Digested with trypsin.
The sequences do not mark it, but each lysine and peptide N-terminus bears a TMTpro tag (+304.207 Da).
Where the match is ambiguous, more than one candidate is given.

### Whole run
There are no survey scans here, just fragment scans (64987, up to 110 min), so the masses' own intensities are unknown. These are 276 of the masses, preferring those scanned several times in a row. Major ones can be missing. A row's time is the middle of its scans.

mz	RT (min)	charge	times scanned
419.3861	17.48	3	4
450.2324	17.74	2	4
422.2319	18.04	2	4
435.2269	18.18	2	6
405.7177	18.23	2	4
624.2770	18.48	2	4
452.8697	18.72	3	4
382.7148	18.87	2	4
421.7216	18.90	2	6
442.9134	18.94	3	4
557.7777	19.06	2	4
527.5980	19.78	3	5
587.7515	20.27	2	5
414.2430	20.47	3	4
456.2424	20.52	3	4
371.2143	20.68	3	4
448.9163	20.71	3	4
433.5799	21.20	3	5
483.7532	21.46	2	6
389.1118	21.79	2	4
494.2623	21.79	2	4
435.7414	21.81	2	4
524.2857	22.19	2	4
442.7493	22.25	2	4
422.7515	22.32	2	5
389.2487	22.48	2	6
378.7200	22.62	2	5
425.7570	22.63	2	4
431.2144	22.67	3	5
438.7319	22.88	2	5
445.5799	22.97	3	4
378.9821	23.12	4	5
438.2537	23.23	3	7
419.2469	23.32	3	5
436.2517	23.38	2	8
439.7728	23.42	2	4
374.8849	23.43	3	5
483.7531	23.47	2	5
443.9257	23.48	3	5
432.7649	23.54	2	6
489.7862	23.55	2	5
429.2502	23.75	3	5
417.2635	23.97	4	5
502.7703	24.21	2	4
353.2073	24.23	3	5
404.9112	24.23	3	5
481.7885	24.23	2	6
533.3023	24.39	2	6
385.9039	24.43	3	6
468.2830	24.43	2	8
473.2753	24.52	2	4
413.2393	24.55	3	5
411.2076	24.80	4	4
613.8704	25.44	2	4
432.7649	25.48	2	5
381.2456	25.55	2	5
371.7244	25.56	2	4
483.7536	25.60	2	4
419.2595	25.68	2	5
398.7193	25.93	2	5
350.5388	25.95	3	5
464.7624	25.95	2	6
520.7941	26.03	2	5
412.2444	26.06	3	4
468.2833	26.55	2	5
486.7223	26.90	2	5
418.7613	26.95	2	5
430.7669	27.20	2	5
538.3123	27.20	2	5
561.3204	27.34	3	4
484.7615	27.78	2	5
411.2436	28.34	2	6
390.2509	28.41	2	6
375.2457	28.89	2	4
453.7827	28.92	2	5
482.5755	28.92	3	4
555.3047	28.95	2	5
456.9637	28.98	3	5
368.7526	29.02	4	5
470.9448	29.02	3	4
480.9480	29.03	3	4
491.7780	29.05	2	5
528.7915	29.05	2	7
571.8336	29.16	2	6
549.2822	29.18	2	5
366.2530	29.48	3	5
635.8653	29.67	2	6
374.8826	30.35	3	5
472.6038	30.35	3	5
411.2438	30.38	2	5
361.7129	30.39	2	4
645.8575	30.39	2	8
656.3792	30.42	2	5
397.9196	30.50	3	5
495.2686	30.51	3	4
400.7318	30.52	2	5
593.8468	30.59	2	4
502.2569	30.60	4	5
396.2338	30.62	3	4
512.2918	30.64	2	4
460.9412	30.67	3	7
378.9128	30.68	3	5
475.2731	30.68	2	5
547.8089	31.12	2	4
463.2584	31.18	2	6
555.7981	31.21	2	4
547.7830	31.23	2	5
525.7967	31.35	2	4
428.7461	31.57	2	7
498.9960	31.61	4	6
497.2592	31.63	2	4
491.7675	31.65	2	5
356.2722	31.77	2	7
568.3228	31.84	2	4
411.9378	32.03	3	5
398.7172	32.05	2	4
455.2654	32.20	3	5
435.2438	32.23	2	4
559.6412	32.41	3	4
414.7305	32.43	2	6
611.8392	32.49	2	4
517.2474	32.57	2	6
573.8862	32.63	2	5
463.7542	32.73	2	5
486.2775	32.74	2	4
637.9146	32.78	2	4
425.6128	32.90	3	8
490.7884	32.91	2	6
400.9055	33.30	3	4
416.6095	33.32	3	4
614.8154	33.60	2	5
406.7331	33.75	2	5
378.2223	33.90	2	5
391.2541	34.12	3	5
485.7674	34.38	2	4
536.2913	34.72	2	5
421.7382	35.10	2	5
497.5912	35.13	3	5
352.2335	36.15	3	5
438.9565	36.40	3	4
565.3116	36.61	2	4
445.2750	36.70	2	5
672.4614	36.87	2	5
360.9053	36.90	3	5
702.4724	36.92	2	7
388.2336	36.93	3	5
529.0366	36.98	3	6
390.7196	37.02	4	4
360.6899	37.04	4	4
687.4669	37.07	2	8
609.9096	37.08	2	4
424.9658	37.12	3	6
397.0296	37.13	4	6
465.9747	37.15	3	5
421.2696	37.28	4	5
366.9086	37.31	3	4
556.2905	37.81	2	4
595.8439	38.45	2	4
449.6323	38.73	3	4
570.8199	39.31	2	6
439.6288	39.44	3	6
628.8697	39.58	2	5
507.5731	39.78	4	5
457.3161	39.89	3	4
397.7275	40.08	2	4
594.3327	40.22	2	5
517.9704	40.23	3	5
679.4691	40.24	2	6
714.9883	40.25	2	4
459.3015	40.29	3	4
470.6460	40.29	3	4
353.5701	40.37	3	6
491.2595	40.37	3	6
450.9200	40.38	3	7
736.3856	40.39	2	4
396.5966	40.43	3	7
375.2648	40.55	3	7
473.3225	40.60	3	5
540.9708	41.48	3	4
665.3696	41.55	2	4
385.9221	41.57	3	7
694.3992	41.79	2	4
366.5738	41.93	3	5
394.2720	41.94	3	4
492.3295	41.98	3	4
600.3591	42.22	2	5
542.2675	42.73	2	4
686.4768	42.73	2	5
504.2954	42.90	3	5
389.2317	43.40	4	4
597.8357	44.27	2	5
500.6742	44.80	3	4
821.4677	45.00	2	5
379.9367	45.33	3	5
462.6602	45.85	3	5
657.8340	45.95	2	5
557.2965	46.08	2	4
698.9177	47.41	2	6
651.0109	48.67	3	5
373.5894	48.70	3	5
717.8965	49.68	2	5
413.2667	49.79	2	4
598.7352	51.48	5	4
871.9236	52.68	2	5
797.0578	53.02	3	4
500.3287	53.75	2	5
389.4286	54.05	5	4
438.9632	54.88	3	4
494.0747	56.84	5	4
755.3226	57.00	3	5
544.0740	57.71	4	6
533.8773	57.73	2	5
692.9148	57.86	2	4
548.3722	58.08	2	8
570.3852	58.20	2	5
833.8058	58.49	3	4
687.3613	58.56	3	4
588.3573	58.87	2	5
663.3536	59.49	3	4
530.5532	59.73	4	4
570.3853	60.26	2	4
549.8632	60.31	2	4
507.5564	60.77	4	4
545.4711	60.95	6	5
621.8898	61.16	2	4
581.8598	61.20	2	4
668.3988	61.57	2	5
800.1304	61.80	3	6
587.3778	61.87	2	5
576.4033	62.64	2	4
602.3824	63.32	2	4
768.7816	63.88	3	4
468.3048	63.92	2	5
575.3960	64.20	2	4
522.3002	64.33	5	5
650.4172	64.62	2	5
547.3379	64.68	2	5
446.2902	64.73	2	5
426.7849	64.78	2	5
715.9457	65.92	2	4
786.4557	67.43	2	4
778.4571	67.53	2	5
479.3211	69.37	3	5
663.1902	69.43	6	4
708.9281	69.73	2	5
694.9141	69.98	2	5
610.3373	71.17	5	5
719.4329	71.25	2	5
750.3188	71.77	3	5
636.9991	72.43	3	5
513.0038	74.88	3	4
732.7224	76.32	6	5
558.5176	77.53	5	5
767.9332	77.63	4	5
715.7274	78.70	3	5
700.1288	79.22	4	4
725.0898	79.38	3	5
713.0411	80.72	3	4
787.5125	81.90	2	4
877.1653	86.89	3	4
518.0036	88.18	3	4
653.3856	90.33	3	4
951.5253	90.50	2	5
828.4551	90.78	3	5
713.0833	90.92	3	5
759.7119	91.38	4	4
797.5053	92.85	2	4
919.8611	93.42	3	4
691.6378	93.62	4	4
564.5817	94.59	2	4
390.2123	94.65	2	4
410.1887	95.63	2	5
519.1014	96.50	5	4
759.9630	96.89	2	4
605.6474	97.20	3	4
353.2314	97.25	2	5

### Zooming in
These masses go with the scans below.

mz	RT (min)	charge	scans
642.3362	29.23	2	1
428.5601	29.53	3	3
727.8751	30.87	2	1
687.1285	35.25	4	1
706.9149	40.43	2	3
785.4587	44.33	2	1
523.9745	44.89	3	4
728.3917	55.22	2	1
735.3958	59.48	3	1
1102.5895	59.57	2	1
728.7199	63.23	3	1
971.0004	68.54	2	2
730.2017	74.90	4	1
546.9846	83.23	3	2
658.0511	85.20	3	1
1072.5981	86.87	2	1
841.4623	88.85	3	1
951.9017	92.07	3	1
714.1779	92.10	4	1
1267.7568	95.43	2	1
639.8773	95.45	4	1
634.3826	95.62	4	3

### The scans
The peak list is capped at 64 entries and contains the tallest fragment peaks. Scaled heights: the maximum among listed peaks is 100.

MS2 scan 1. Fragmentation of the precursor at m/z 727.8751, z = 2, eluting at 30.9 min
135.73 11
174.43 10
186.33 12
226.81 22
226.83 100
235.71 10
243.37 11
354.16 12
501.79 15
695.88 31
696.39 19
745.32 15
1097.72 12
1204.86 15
Possible peptides: no peptide assigned

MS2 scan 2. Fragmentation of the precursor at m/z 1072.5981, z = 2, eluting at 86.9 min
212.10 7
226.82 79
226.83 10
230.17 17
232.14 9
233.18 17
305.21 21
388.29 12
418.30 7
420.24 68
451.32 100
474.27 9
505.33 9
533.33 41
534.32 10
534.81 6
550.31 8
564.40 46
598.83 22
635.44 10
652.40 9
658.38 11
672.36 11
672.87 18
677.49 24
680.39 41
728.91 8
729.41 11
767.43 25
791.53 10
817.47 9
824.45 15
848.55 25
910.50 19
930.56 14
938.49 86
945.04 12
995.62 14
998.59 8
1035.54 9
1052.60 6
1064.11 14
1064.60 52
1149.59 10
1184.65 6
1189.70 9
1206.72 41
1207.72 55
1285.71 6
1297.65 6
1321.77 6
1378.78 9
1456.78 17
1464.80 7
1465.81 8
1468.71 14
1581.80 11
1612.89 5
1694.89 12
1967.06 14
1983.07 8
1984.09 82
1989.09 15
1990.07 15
Possible peptides:
* DLFSGNPNFGNLLK (confidence 99%)
Fragment assignments:
y1	451.32
b6	938.49
b1	420.24
y8 13C	1207.72
y2	564.40
b2	533.33
y8	1206.72
b3	680.39
y5	848.55
b4	767.43
y3	677.49
whole tag	305.21
a6	910.50
b5	824.45
y6	995.62
y4	791.53
b8	1149.59
b7	1035.54
a3	652.40
a2	505.33
y11 13C	1465.81
y11	1464.80
int. NP	212.10
Looks chimeric with: SGTPIGIHEFIYPLTQGYDSVALK, 3+, precursor 1072.26. Ions: b3 550.31, y3 635.44, b6 817.47, b7 930.56

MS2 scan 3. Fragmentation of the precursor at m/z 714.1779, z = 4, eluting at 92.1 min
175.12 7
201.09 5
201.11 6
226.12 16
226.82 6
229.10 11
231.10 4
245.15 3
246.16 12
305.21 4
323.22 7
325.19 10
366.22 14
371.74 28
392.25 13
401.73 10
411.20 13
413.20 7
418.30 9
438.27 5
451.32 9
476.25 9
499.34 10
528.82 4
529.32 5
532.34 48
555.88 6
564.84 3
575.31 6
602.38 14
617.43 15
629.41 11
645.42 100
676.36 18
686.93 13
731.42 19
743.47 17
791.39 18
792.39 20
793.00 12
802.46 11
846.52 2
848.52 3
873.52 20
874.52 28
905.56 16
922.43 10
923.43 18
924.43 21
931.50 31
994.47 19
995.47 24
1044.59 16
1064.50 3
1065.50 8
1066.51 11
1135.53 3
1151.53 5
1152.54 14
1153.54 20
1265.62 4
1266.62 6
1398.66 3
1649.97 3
Possible peptides:
* SPLEAELPQVLDFLNKK (confidence 99%)
Fragment assignments:
b6	931.50
b4	731.42
y7^2+	743.47
y10^2+	905.56
b7	1044.59
b3	602.38
b1	392.25
y6^2+	686.93
y8^2+	793.00
b5	802.46
y5^2+	629.41
int. PQV	325.19
y3^2+	499.34
y1	451.32
y4^2+	555.88
whole tag	305.21
y9-17^2+	848.52
Looks chimeric with: LNIPMLSAAMDTVTEAR, 3+, precursor 713.05. Ions: y1 175.12, y2 246.16, y4 476.25, b2 532.34, y5 575.31, b3 645.42, y6 676.36, y7 791.39, b5 873.52, y8 922.43, y10 1064.50, y11 1151.53

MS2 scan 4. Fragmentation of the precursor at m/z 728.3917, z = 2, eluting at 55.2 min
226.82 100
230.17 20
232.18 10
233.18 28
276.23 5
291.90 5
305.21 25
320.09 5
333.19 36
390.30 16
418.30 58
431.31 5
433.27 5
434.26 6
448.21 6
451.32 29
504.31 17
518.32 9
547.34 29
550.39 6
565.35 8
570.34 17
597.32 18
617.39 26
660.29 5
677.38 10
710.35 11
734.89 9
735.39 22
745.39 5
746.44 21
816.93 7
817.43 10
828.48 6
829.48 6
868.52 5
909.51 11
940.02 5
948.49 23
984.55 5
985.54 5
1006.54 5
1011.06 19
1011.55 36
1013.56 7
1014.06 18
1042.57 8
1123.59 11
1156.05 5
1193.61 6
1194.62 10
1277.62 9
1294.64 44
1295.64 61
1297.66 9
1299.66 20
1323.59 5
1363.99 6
Possible peptides:
* GGVVQ[+0.9840]YVDASR (confidence 90%)
Fragment assignments:
y3	333.19
b4	617.39
whole tag	305.21
b5	746.44
y6	710.35
b6	909.51
b8	1123.59
b3	518.32
y4	448.21

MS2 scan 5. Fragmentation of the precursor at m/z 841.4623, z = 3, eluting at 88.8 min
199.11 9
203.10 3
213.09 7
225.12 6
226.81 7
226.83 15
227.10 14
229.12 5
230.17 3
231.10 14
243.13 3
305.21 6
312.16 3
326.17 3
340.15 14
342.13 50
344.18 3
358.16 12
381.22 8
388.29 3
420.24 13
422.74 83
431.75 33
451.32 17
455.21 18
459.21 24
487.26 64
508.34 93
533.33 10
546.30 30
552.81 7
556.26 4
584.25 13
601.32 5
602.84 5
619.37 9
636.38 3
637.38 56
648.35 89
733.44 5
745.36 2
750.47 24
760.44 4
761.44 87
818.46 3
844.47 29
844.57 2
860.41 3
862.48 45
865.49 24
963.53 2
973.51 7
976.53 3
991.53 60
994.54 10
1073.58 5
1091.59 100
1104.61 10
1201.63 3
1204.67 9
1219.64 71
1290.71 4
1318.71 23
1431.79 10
Possible peptides:
* DLDITELDVLPEDLEGK (confidence 99%)
Fragment assignments:
y7	1091.59
y2	508.34
b3	648.35
b4	761.44
b8	1219.64
b6	991.53
y3	637.38
int. PED	342.13
b5	862.48
y7^2+	546.30
b5-18	844.47
y5	865.49
int. DITE	459.21
y4	750.47
b9	1318.71
int. LPED	455.21
y1	451.32
int. PE	227.10
int. ELD-18	340.15
int. TE	231.10
int. PEDLE	584.25
b1	420.24
int. ELD	358.16
y6	994.54
b7	1104.61
b10	1431.79
b2	533.33
y8	1204.67
int. PE-28	199.11
y3-18	619.37
b6-18	973.51
int. TE-18	213.09
whole tag	305.21
int. EL-18	225.12
int. LD	229.12
y8^2+	602.84
y4-17	733.44
y7-18	1073.58
a9	1290.71
int. TE-28	203.10
int. ITE	344.18
int. ITE-18	326.17
y6-18	976.53
int. EL	243.13
b8-18	1201.63
a6	963.53

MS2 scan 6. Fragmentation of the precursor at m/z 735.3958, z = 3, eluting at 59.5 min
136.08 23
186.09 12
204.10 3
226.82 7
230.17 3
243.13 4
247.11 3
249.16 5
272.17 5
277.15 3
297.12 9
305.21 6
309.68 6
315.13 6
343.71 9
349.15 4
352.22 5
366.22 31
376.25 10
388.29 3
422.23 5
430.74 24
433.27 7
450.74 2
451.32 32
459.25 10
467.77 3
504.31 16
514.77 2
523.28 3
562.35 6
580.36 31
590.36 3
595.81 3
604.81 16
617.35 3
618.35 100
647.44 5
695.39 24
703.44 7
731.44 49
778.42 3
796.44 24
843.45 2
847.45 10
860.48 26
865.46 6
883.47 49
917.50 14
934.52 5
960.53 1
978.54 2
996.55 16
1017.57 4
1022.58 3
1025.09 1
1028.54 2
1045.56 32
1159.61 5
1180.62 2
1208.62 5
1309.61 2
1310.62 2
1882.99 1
Possible peptides:
* AGANIEGQYLSTDEK (confidence 99%)
Fragment assignments:
b4	618.35
b5	731.44
y5	883.47
y1	451.32
b8	1045.56
y2	580.36
b6	860.48
y3	695.39
y4	796.44
Y immonium	136.08
y6	996.55
b3	504.31
b7	917.50
int. AN	186.09
b1	376.25
int. EGQ-18	297.12
a5	703.44
b2	433.27
int. EGQ	315.13
y2-18	562.35
y5-18	865.46
whole tag	305.21
b9	1208.62
int. YL-28	249.16
y7	1159.61
a8	1017.57
int. GQY	349.15
int. IE	243.13
a4	590.36
y4-18	778.42
int. YL	277.15
b6-17	843.45
y6-18	978.54
b8-17	1028.54
a9	1180.62

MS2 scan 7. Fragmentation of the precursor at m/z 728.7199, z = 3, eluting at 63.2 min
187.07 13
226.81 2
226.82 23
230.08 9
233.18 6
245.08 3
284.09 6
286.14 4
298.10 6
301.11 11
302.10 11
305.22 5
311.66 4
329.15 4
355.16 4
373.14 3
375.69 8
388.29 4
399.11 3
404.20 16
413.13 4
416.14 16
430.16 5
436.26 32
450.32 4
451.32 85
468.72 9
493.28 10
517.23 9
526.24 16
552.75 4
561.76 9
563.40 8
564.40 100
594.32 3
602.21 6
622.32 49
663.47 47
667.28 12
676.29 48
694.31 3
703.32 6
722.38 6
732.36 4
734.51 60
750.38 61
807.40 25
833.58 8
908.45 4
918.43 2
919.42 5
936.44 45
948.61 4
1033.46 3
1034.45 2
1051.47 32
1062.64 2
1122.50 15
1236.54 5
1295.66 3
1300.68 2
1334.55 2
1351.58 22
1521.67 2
Possible peptides:
* MGEQGEDANDVAVLK (confidence 99%)
Fragment assignments:
y2	564.40
y1	451.32
b4	750.38
y4	734.51
b3	622.32
y3	663.47
b6	936.44
b1	436.26
b7	1051.47
b5	807.40
b10	1351.58
int. DAND	416.14
b8	1122.50
int. GE	187.07
int. GED	302.10
int. DAN	301.11
b2	493.28
int. ND	230.08
y5	833.58
int. GED-18	284.09
a4	722.38
b9	1236.54
int. QGED	430.16
whole tag	305.22
b6-17	919.42
b4-18	732.36
a6	908.45
y6	948.61
int. NDV	329.15
int. DVA	286.14
a3	594.32
b7-18	1033.46
int. GEDA	373.14
int. ED	245.08
y7	1062.64
b7-17	1034.45
b6-18	918.43
b10-17	1334.55
b12	1521.67

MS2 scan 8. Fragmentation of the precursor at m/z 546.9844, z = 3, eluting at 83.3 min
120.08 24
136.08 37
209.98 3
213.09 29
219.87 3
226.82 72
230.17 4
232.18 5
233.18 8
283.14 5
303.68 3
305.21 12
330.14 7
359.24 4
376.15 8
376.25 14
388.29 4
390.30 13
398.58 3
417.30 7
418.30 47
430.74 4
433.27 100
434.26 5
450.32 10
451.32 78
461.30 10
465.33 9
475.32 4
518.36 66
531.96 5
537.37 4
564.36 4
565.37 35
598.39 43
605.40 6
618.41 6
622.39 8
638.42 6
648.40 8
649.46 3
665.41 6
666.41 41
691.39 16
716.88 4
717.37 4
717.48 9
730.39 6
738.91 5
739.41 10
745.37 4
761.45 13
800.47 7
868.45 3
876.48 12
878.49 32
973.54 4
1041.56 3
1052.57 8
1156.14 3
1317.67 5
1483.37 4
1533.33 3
Possible peptides:
* IFTPDYFK (confidence 99%)
Fragment assignments:
y1	451.32
b1	418.30
y2	598.39
b3	666.41
Y immonium	136.08
b2	565.37
b5	878.49
int. PD	213.09
F immonium	120.08
a1	390.30
y3	761.45
whole tag	305.21
y4	876.48
b3-18	648.40
int. PDY	376.15
a3	638.42
y5	973.54
a2	537.37
b6	1041.56

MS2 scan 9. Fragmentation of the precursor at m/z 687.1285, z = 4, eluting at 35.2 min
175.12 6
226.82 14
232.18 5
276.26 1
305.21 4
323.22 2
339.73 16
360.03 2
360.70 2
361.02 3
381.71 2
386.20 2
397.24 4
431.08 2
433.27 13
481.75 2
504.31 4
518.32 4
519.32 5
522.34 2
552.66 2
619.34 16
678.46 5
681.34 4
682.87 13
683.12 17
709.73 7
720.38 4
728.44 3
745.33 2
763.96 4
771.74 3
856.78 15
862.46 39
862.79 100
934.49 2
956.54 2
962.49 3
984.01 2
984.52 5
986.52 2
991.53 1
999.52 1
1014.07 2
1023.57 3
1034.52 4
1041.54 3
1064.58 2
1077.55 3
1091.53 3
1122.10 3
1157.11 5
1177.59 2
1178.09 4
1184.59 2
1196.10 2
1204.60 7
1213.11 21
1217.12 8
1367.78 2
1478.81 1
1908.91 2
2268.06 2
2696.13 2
Possible peptides:
* QADTNQEQAKTEDAKR (confidence 99%)
Fragment assignments:
precursor-17^4+ 13C	683.12
b3	619.34
y3^2+	339.73
y3^3+	226.82
b1	433.27
precursor-17^4+	682.87
y13^3+	709.73
y1	175.12
y15^2+	1157.11
y3	678.46
b4	720.38
y8^2+	763.96
whole tag	305.21
b13^2+	1034.52
y4^2+	397.24
b2	504.31
b7	1091.53
y15^3+	771.74
y6	1023.57
b6	962.49
y7^2+	728.44
y11^2+	956.54
a6	934.49

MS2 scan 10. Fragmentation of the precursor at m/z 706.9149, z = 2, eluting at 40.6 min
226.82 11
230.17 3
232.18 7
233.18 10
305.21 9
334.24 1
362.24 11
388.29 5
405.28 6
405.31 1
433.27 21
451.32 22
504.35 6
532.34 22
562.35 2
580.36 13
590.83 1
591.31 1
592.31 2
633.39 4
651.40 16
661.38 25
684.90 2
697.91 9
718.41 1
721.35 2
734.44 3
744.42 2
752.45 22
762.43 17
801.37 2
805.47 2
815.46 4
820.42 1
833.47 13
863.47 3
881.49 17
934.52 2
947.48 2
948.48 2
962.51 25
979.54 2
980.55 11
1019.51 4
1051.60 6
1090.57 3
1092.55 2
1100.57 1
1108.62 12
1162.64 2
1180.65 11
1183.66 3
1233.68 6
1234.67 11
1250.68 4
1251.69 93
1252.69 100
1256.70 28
Possible peptides:
* GAVETAEK (confidence 99%)
Fragment assignments:
b7	962.51
b4	661.38
y1	451.32
b3	532.34
y4	752.45
b2	433.27
y5	881.49
b5	762.43
y3	651.40
y2	580.36
b6	833.47
y6	980.55
b1	362.24
whole tag	305.21
precursor-18^2+	697.91
y7	1051.60
a2	405.28
a3	504.35
y3-18	633.39
b6-18	815.46
y5-18	863.47
y4-18	734.44
a7	934.52
y2-18	562.35
b5-18	744.42
a6	805.47
a1	334.24

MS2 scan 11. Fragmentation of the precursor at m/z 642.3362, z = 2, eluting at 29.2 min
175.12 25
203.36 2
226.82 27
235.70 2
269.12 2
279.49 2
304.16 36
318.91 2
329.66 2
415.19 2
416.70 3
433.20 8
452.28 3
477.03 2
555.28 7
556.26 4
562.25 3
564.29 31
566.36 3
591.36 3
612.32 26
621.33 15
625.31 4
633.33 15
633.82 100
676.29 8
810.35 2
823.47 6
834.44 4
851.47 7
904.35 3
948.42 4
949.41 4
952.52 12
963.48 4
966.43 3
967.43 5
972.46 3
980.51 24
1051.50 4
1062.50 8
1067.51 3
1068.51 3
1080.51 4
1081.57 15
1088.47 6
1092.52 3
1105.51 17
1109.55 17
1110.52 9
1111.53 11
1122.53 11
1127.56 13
Possible peptides:
* FRNEEER (confidence 99%)
Fragment assignments:
precursor-17^2+	633.82
y2	304.16
y1	175.12
b5	980.51
b6	1109.55
a6	1081.57
precursor-18^2+	633.33
a5	952.52
y3	433.20
y5	676.29
b4	851.47
b6^2+	555.28
a4	823.47
b5-17	963.48
b4-17	834.44
y4	562.25
y6^2+	416.70
b6-17	1092.52
b1	452.28
b2-17	591.36
y3-18	415.19

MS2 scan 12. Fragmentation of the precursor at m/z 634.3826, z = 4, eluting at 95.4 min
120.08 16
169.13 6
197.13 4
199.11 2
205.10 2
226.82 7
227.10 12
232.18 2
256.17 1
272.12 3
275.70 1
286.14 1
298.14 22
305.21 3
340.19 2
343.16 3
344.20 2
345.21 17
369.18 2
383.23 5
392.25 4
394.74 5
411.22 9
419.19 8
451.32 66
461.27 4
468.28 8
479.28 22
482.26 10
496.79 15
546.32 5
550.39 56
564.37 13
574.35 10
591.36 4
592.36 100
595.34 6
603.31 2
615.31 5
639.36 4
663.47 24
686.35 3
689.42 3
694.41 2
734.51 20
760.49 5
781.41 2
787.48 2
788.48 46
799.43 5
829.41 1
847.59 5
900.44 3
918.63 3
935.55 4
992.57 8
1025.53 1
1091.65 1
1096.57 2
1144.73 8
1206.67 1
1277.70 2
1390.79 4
Possible peptides:
* SSIPVFGVDALPEALALVK (confidence 99%)
Fragment assignments:
b3	592.36
y1	451.32
y2	550.39
b5	788.48
y3	663.47
int. PEA	298.14
b2	479.28
y4	734.51
F immonium	120.08
a3	564.37
int. PE	227.10
b3-18	574.35
int. PEALA	482.26
int. ALPE	411.22
b7	992.57
int. FGVD	419.19
y8	1144.73
int. PEALAL	595.34
int. PV-28	169.13
int. PVFGVD	615.31
a5	760.49
y5	847.59
b11	1390.79
b6	935.55
b2-18	461.27
int. PV	197.13
b1	392.25
int. GVDA	343.16
b4	689.42
int. GVD	272.12
y6	918.63
whole tag	305.21
int. PE-28	199.11
int. PVF	344.20
int. LPE	340.19
b10	1277.70
int. FG	205.10
int. VDA	286.14
y2^2+	275.70
int. ALA	256.17
b9	1206.67
b8	1091.65

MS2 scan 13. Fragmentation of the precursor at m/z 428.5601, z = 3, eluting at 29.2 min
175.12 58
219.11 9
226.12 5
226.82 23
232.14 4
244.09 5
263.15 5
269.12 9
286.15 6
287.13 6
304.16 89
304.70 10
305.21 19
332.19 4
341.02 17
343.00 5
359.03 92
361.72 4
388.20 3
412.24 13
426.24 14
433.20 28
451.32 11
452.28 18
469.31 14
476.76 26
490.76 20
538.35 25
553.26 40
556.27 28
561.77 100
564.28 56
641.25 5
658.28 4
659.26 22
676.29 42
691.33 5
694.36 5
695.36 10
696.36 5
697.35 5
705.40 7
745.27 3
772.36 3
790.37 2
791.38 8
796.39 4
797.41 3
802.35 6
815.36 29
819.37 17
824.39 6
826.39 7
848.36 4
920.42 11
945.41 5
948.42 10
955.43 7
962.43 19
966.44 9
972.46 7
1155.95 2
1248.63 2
The same neutral mass as scan 11, at another charge and at about the same time. Shared peaks include scan 11's b1, y1, y2, y3 and y5.
Possible peptides:
* FRNEEER (confidence 99%)
Fragment assignments:
y2	304.16
y1	175.12
y5	676.29
y6-17	815.36
y3	433.20
y5-17	659.26
b5^2+	490.76
whole tag	305.21
b1	452.28
b4^2+	426.24
b2^2+	304.70
b3-17	705.40
y2-18	286.15
y2-17	287.13
b3^2+	361.72
y5-18	658.28

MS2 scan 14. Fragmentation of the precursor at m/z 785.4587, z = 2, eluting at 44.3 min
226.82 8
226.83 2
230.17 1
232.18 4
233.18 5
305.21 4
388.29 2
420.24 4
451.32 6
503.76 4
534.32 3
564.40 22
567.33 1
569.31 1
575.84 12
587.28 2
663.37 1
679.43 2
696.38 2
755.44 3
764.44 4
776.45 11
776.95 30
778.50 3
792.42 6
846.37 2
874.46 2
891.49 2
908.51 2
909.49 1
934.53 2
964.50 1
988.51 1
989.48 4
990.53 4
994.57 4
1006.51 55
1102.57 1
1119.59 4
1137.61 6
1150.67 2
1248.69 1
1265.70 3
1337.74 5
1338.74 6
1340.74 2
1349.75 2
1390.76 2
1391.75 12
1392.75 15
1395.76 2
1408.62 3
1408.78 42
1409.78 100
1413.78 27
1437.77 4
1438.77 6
Possible peptides:
* DRSEVDLK (confidence 99%)
Fragment assignments:
b6	1006.51
precursor-17^2+	776.95
y2	564.40
y7^2+	575.84
precursor-18^2+	776.45
y1	451.32
b4	792.42
b6-17	989.48
b6^2+	503.76
y6	994.57
whole tag	305.21
b7	1119.59
b1	420.24
y4	778.50
b5	891.49
y3	679.43
b5-17	874.46
y7	1150.67
b7-17	1102.57
b6-18	988.51
y7-17^2+	567.33
b3	663.37

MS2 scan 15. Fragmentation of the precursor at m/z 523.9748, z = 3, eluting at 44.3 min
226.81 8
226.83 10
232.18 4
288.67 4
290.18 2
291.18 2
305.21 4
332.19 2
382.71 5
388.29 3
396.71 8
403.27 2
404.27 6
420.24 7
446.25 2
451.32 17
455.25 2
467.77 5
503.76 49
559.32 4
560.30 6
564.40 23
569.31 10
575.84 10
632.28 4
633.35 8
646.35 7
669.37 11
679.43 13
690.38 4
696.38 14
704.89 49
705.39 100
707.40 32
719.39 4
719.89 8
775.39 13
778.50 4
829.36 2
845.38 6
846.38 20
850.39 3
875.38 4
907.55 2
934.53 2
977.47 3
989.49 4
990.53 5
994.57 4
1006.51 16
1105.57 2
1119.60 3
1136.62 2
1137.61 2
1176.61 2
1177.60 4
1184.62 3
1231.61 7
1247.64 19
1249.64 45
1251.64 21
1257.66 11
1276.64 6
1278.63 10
The same neutral mass as scan 14, in a different charge state and at about the same time. Recurring here: scan 14's b6^2+, b7, y1, y2, y3, y4, y6 and y7^2+.
Possible peptides:
* DRSEVDLK (confidence 99%)
Fragment assignments:
b6^2+	503.76
y2	564.40
y1	451.32
b6	1006.51
b4-17	775.39
y3	679.43
y7^2+	575.84
b4^2+	396.71
b1	420.24
b3-17	646.35
b7^2+	560.30
b6-17	989.49
y4	778.50
b2^2+	288.67
b2-17	559.32
y6	994.57
whole tag	305.21
b7	1119.60
y5	907.55
b3^2+	332.19
b5^2+	446.25

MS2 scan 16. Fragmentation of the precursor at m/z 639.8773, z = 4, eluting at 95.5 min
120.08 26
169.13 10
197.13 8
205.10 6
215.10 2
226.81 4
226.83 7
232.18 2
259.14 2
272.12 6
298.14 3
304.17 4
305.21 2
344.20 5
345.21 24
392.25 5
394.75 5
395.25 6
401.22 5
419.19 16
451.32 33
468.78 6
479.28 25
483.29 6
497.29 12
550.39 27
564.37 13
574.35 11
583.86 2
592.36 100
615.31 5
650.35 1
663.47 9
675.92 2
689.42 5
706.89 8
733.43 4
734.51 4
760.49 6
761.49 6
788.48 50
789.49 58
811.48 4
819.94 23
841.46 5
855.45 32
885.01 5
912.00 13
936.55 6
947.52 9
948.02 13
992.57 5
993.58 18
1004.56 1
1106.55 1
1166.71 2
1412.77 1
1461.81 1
Possible peptides: unassigned

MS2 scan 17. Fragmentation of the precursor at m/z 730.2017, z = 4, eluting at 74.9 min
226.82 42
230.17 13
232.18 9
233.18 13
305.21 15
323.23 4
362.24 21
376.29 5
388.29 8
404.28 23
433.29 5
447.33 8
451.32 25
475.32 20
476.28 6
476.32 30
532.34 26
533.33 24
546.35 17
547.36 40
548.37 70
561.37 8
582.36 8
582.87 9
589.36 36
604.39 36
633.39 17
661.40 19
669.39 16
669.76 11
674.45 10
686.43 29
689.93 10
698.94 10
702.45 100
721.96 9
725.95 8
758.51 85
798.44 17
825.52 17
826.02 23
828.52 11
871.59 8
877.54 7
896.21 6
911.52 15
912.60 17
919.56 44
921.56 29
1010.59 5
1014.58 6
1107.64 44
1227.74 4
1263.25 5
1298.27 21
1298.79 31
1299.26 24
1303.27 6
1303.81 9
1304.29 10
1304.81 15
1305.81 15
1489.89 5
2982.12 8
Possible peptides:
* KQAEVTLKPVLESMK (confidence 99%)
Fragment assignments:
y7	1107.64
b8^3+	604.39
y1	451.32
b4^2+	533.33
y12^3+	661.40
b6^2+	633.39
y4	798.44
y3	669.39
y5	911.52
whole tag	305.21
b10^3+	669.76
b7^2+	689.93
b5^2+	582.87
precursor-17^4+	725.95
y2	582.36
y10^2+	877.54
y6	1010.59
b2^2+	433.29
Looks chimeric with: GNLIPLPK, 2+, precursor 730.48. Ions: b2 476.28, y2 548.37, b3 589.36, b4 702.45, y4 758.51, y5 871.59

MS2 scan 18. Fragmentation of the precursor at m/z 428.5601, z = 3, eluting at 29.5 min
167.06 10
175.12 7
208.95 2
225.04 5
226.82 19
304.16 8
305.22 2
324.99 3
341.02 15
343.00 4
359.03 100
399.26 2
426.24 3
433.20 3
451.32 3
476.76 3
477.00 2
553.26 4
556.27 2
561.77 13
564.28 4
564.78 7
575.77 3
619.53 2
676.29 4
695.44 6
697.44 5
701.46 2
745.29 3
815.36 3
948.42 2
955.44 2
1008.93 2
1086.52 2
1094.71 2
The same precursor as scan 13 and at about the same time. The peaks in common include that scan's b4^2+, y1, y2, y3 and y5.
Possible peptides:
* FRNEEER (confidence 90%)
Fragment assignments:
y2	304.16
y1	175.12
y5	676.29
y6-17	815.36
y3	433.20
b4^2+	426.24
whole tag	305.22

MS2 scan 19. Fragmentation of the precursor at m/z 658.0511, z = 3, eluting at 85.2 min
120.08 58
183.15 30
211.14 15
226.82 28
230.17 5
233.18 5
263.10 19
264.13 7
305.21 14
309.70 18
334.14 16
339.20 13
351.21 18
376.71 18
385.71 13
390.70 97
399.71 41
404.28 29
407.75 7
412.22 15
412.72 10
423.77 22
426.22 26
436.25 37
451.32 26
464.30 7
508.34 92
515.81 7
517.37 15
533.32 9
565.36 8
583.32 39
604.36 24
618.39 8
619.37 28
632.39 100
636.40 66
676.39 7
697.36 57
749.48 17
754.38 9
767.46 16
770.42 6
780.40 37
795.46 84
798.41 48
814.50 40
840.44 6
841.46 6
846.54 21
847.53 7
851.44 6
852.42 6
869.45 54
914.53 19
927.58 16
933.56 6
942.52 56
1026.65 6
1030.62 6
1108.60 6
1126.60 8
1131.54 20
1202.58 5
Possible peptides:
* VLDYFPSPIQGK (confidence 99%)
Fragment assignments:
b3	632.39
y2	508.34
b4	795.46
y3	636.40
F immonium	120.08
b5	942.52
int. PI-28	183.15
b1	404.28
y3-17	619.37
y1	451.32
y5^2+	423.77
y5	846.54
a5	914.53
y4	749.48
a4	767.46
b2	517.37
int. PI	211.14
whole tag	305.21
int. PIQ	339.20
b7	1126.60
y3-18	618.39
y7^2+	515.81
y6	933.56
b7-18	1108.60
y7	1030.62

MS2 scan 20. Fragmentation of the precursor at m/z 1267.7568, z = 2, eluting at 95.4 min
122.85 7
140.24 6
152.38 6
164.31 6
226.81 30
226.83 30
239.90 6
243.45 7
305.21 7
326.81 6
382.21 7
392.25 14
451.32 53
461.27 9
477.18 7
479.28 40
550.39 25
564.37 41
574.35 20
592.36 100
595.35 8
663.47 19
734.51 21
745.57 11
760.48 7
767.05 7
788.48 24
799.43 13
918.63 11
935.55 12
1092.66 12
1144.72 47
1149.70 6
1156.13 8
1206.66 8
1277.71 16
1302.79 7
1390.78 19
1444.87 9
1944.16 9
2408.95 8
Same neutral mass as scan 12, at another charge and at about the same time. Recurring here: that scan's b10, b11, y1, y2, y3, y4, y6 and y8.
Possible peptides:
* SSIPVFGVDALPEALALVK (confidence 99%)
Fragment assignments:
b3	592.36
y1	451.32
y8	1144.72
a3	564.37
b2	479.28
y2	550.39
b5	788.48
y4	734.51
b3-18	574.35
b11	1390.78
y3	663.47
b10	1277.71
b1	392.25
b6	935.55
y6	918.63
b2-18	461.27
b9	1206.66
whole tag	305.21

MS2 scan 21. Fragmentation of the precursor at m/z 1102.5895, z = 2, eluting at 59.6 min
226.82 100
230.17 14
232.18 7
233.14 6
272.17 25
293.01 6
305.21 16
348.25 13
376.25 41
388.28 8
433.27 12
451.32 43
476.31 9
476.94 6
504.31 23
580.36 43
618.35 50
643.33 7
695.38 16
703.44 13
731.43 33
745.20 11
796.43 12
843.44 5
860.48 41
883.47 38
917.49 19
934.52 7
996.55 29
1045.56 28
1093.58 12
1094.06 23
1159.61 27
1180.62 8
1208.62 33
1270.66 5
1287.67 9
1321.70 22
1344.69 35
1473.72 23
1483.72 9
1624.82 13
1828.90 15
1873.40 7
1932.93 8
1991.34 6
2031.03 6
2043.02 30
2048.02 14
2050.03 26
Same neutral mass as scan 6, at another charge and at about the same time. Shared peaks include scan 6's b9, y1, y2, y3, y4, y5, y6 and y7.
Possible peptides:
* AGANIEGQYLSTDEK (confidence 99%)
Fragment assignments:
b4	618.35
y2	580.36
y1	451.32
b1	376.25
b6	860.48
y5	883.47
y9	1344.69
b5	731.43
b9	1208.62
y6	996.55
b8	1045.56
y7	1159.61
b3	504.31
y10	1473.72
precursor-17^2+	1094.06
b10	1321.70
b7	917.49
y3	695.38
whole tag	305.21
y14	1828.90
b13	1624.82
a1	348.25
a5	703.44
y4	796.43
precursor-18^2+	1093.58
b2	433.27
a3	476.31
y8	1287.67
a9	1180.62
y8-17	1270.66
b6-17	843.44

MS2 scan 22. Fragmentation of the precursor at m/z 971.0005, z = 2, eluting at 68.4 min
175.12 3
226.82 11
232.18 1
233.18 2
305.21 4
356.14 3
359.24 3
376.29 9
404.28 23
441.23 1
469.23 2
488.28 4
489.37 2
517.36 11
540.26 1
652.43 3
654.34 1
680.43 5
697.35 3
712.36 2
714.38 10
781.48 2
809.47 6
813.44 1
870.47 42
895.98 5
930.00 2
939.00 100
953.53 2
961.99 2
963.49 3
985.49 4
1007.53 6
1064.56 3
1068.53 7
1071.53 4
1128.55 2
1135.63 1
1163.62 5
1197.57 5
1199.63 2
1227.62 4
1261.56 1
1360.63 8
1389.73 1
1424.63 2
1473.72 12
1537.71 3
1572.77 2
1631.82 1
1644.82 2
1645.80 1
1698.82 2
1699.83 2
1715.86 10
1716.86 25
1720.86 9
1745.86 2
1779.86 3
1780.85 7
Possible peptides:
* VLYEM[+15.9949]DGVPEELAR (confidence 99%)
Fragment assignments:
precursor-64^2+	939.00
y8	870.47
b1	404.28
y13-64	1473.72
b2	517.36
y6	714.38
a1	376.29
y12-64	1360.63
y10-64	1068.53
b4	809.47
b6-64	1007.53
b8-64	1163.62
b3	680.43
y11-64	1197.57
y9	985.49
y4	488.28
b8	1227.62
b6	1071.53
whole tag	305.21
a3	652.43
y3	359.24
y6-17	697.35
int. PEE	356.14
y13	1537.71
y1	175.12
b7-64	1064.56
y12	1424.63
precursor-18^2+	961.99
a4	781.48
int. PEEL	469.23
b7	1128.55
a8	1199.63
a2	489.37
int. PEELA	540.26
y7	813.44
y11	1261.56
b10-64	1389.73

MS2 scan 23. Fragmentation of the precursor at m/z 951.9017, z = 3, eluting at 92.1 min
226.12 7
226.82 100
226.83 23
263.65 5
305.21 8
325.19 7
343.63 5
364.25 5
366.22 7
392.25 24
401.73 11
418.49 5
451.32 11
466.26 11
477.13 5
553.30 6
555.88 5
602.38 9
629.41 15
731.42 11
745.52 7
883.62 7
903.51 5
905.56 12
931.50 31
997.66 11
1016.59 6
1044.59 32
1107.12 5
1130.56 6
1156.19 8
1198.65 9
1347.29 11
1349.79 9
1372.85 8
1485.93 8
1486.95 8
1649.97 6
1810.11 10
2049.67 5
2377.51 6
The same neutral mass as scan 3, in a different charge state and at about the same time. Recurring here: scan 3's b3, b4, b6, b7, y1, y4^2+, y5^2+ and y10^2+.
Possible peptides:
* SPLEAELPQVLDFLNKK (confidence 99%)
Fragment assignments:
b7	1044.59
b6	931.50
b1	392.25
y5^2+	629.41
y10^2+	905.56
b4	731.42
y1	451.32
y3	997.66
y10	1810.11
b3	602.38
whole tag	305.21
y7	1485.93
y6	1372.85
int. PQ	226.12
int. PQV	325.19
y2	883.62
a7	1016.59
int. PQVLD	553.30
a1	364.25
a6	903.51
y4^2+	555.88

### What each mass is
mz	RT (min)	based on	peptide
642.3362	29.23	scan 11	FRNEEER
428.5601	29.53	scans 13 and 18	FRNEEER
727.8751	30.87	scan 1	unknown
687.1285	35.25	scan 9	QADTNQEQAKTEDAKR
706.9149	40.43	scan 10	GAVETAEK
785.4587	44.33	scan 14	DRSEVDLK
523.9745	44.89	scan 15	DRSEVDLK
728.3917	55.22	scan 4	GGVVQ[+0.9840]YVDASR
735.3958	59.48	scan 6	AGANIEGQYLSTDEK
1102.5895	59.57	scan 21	AGANIEGQYLSTDEK
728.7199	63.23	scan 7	MGEQGEDANDVAVLK
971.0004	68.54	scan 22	VLYEM[+15.9949]DGVPEELAR
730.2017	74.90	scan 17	KQAEVTLKPVLESMK
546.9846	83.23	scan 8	IFTPDYFK
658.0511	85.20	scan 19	VLDYFPSPIQGK
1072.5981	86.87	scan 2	DLFSGNPNFGNLLK
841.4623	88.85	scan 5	DLDITELDVLPEDLEGK
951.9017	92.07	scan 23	SPLEAELPQVLDFLNKK
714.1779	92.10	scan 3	SPLEAELPQVLDFLNKK
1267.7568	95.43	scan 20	SSIPVFGVDALPEALALVK
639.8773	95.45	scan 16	unknown
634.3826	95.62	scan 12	SSIPVFGVDALPEALALVK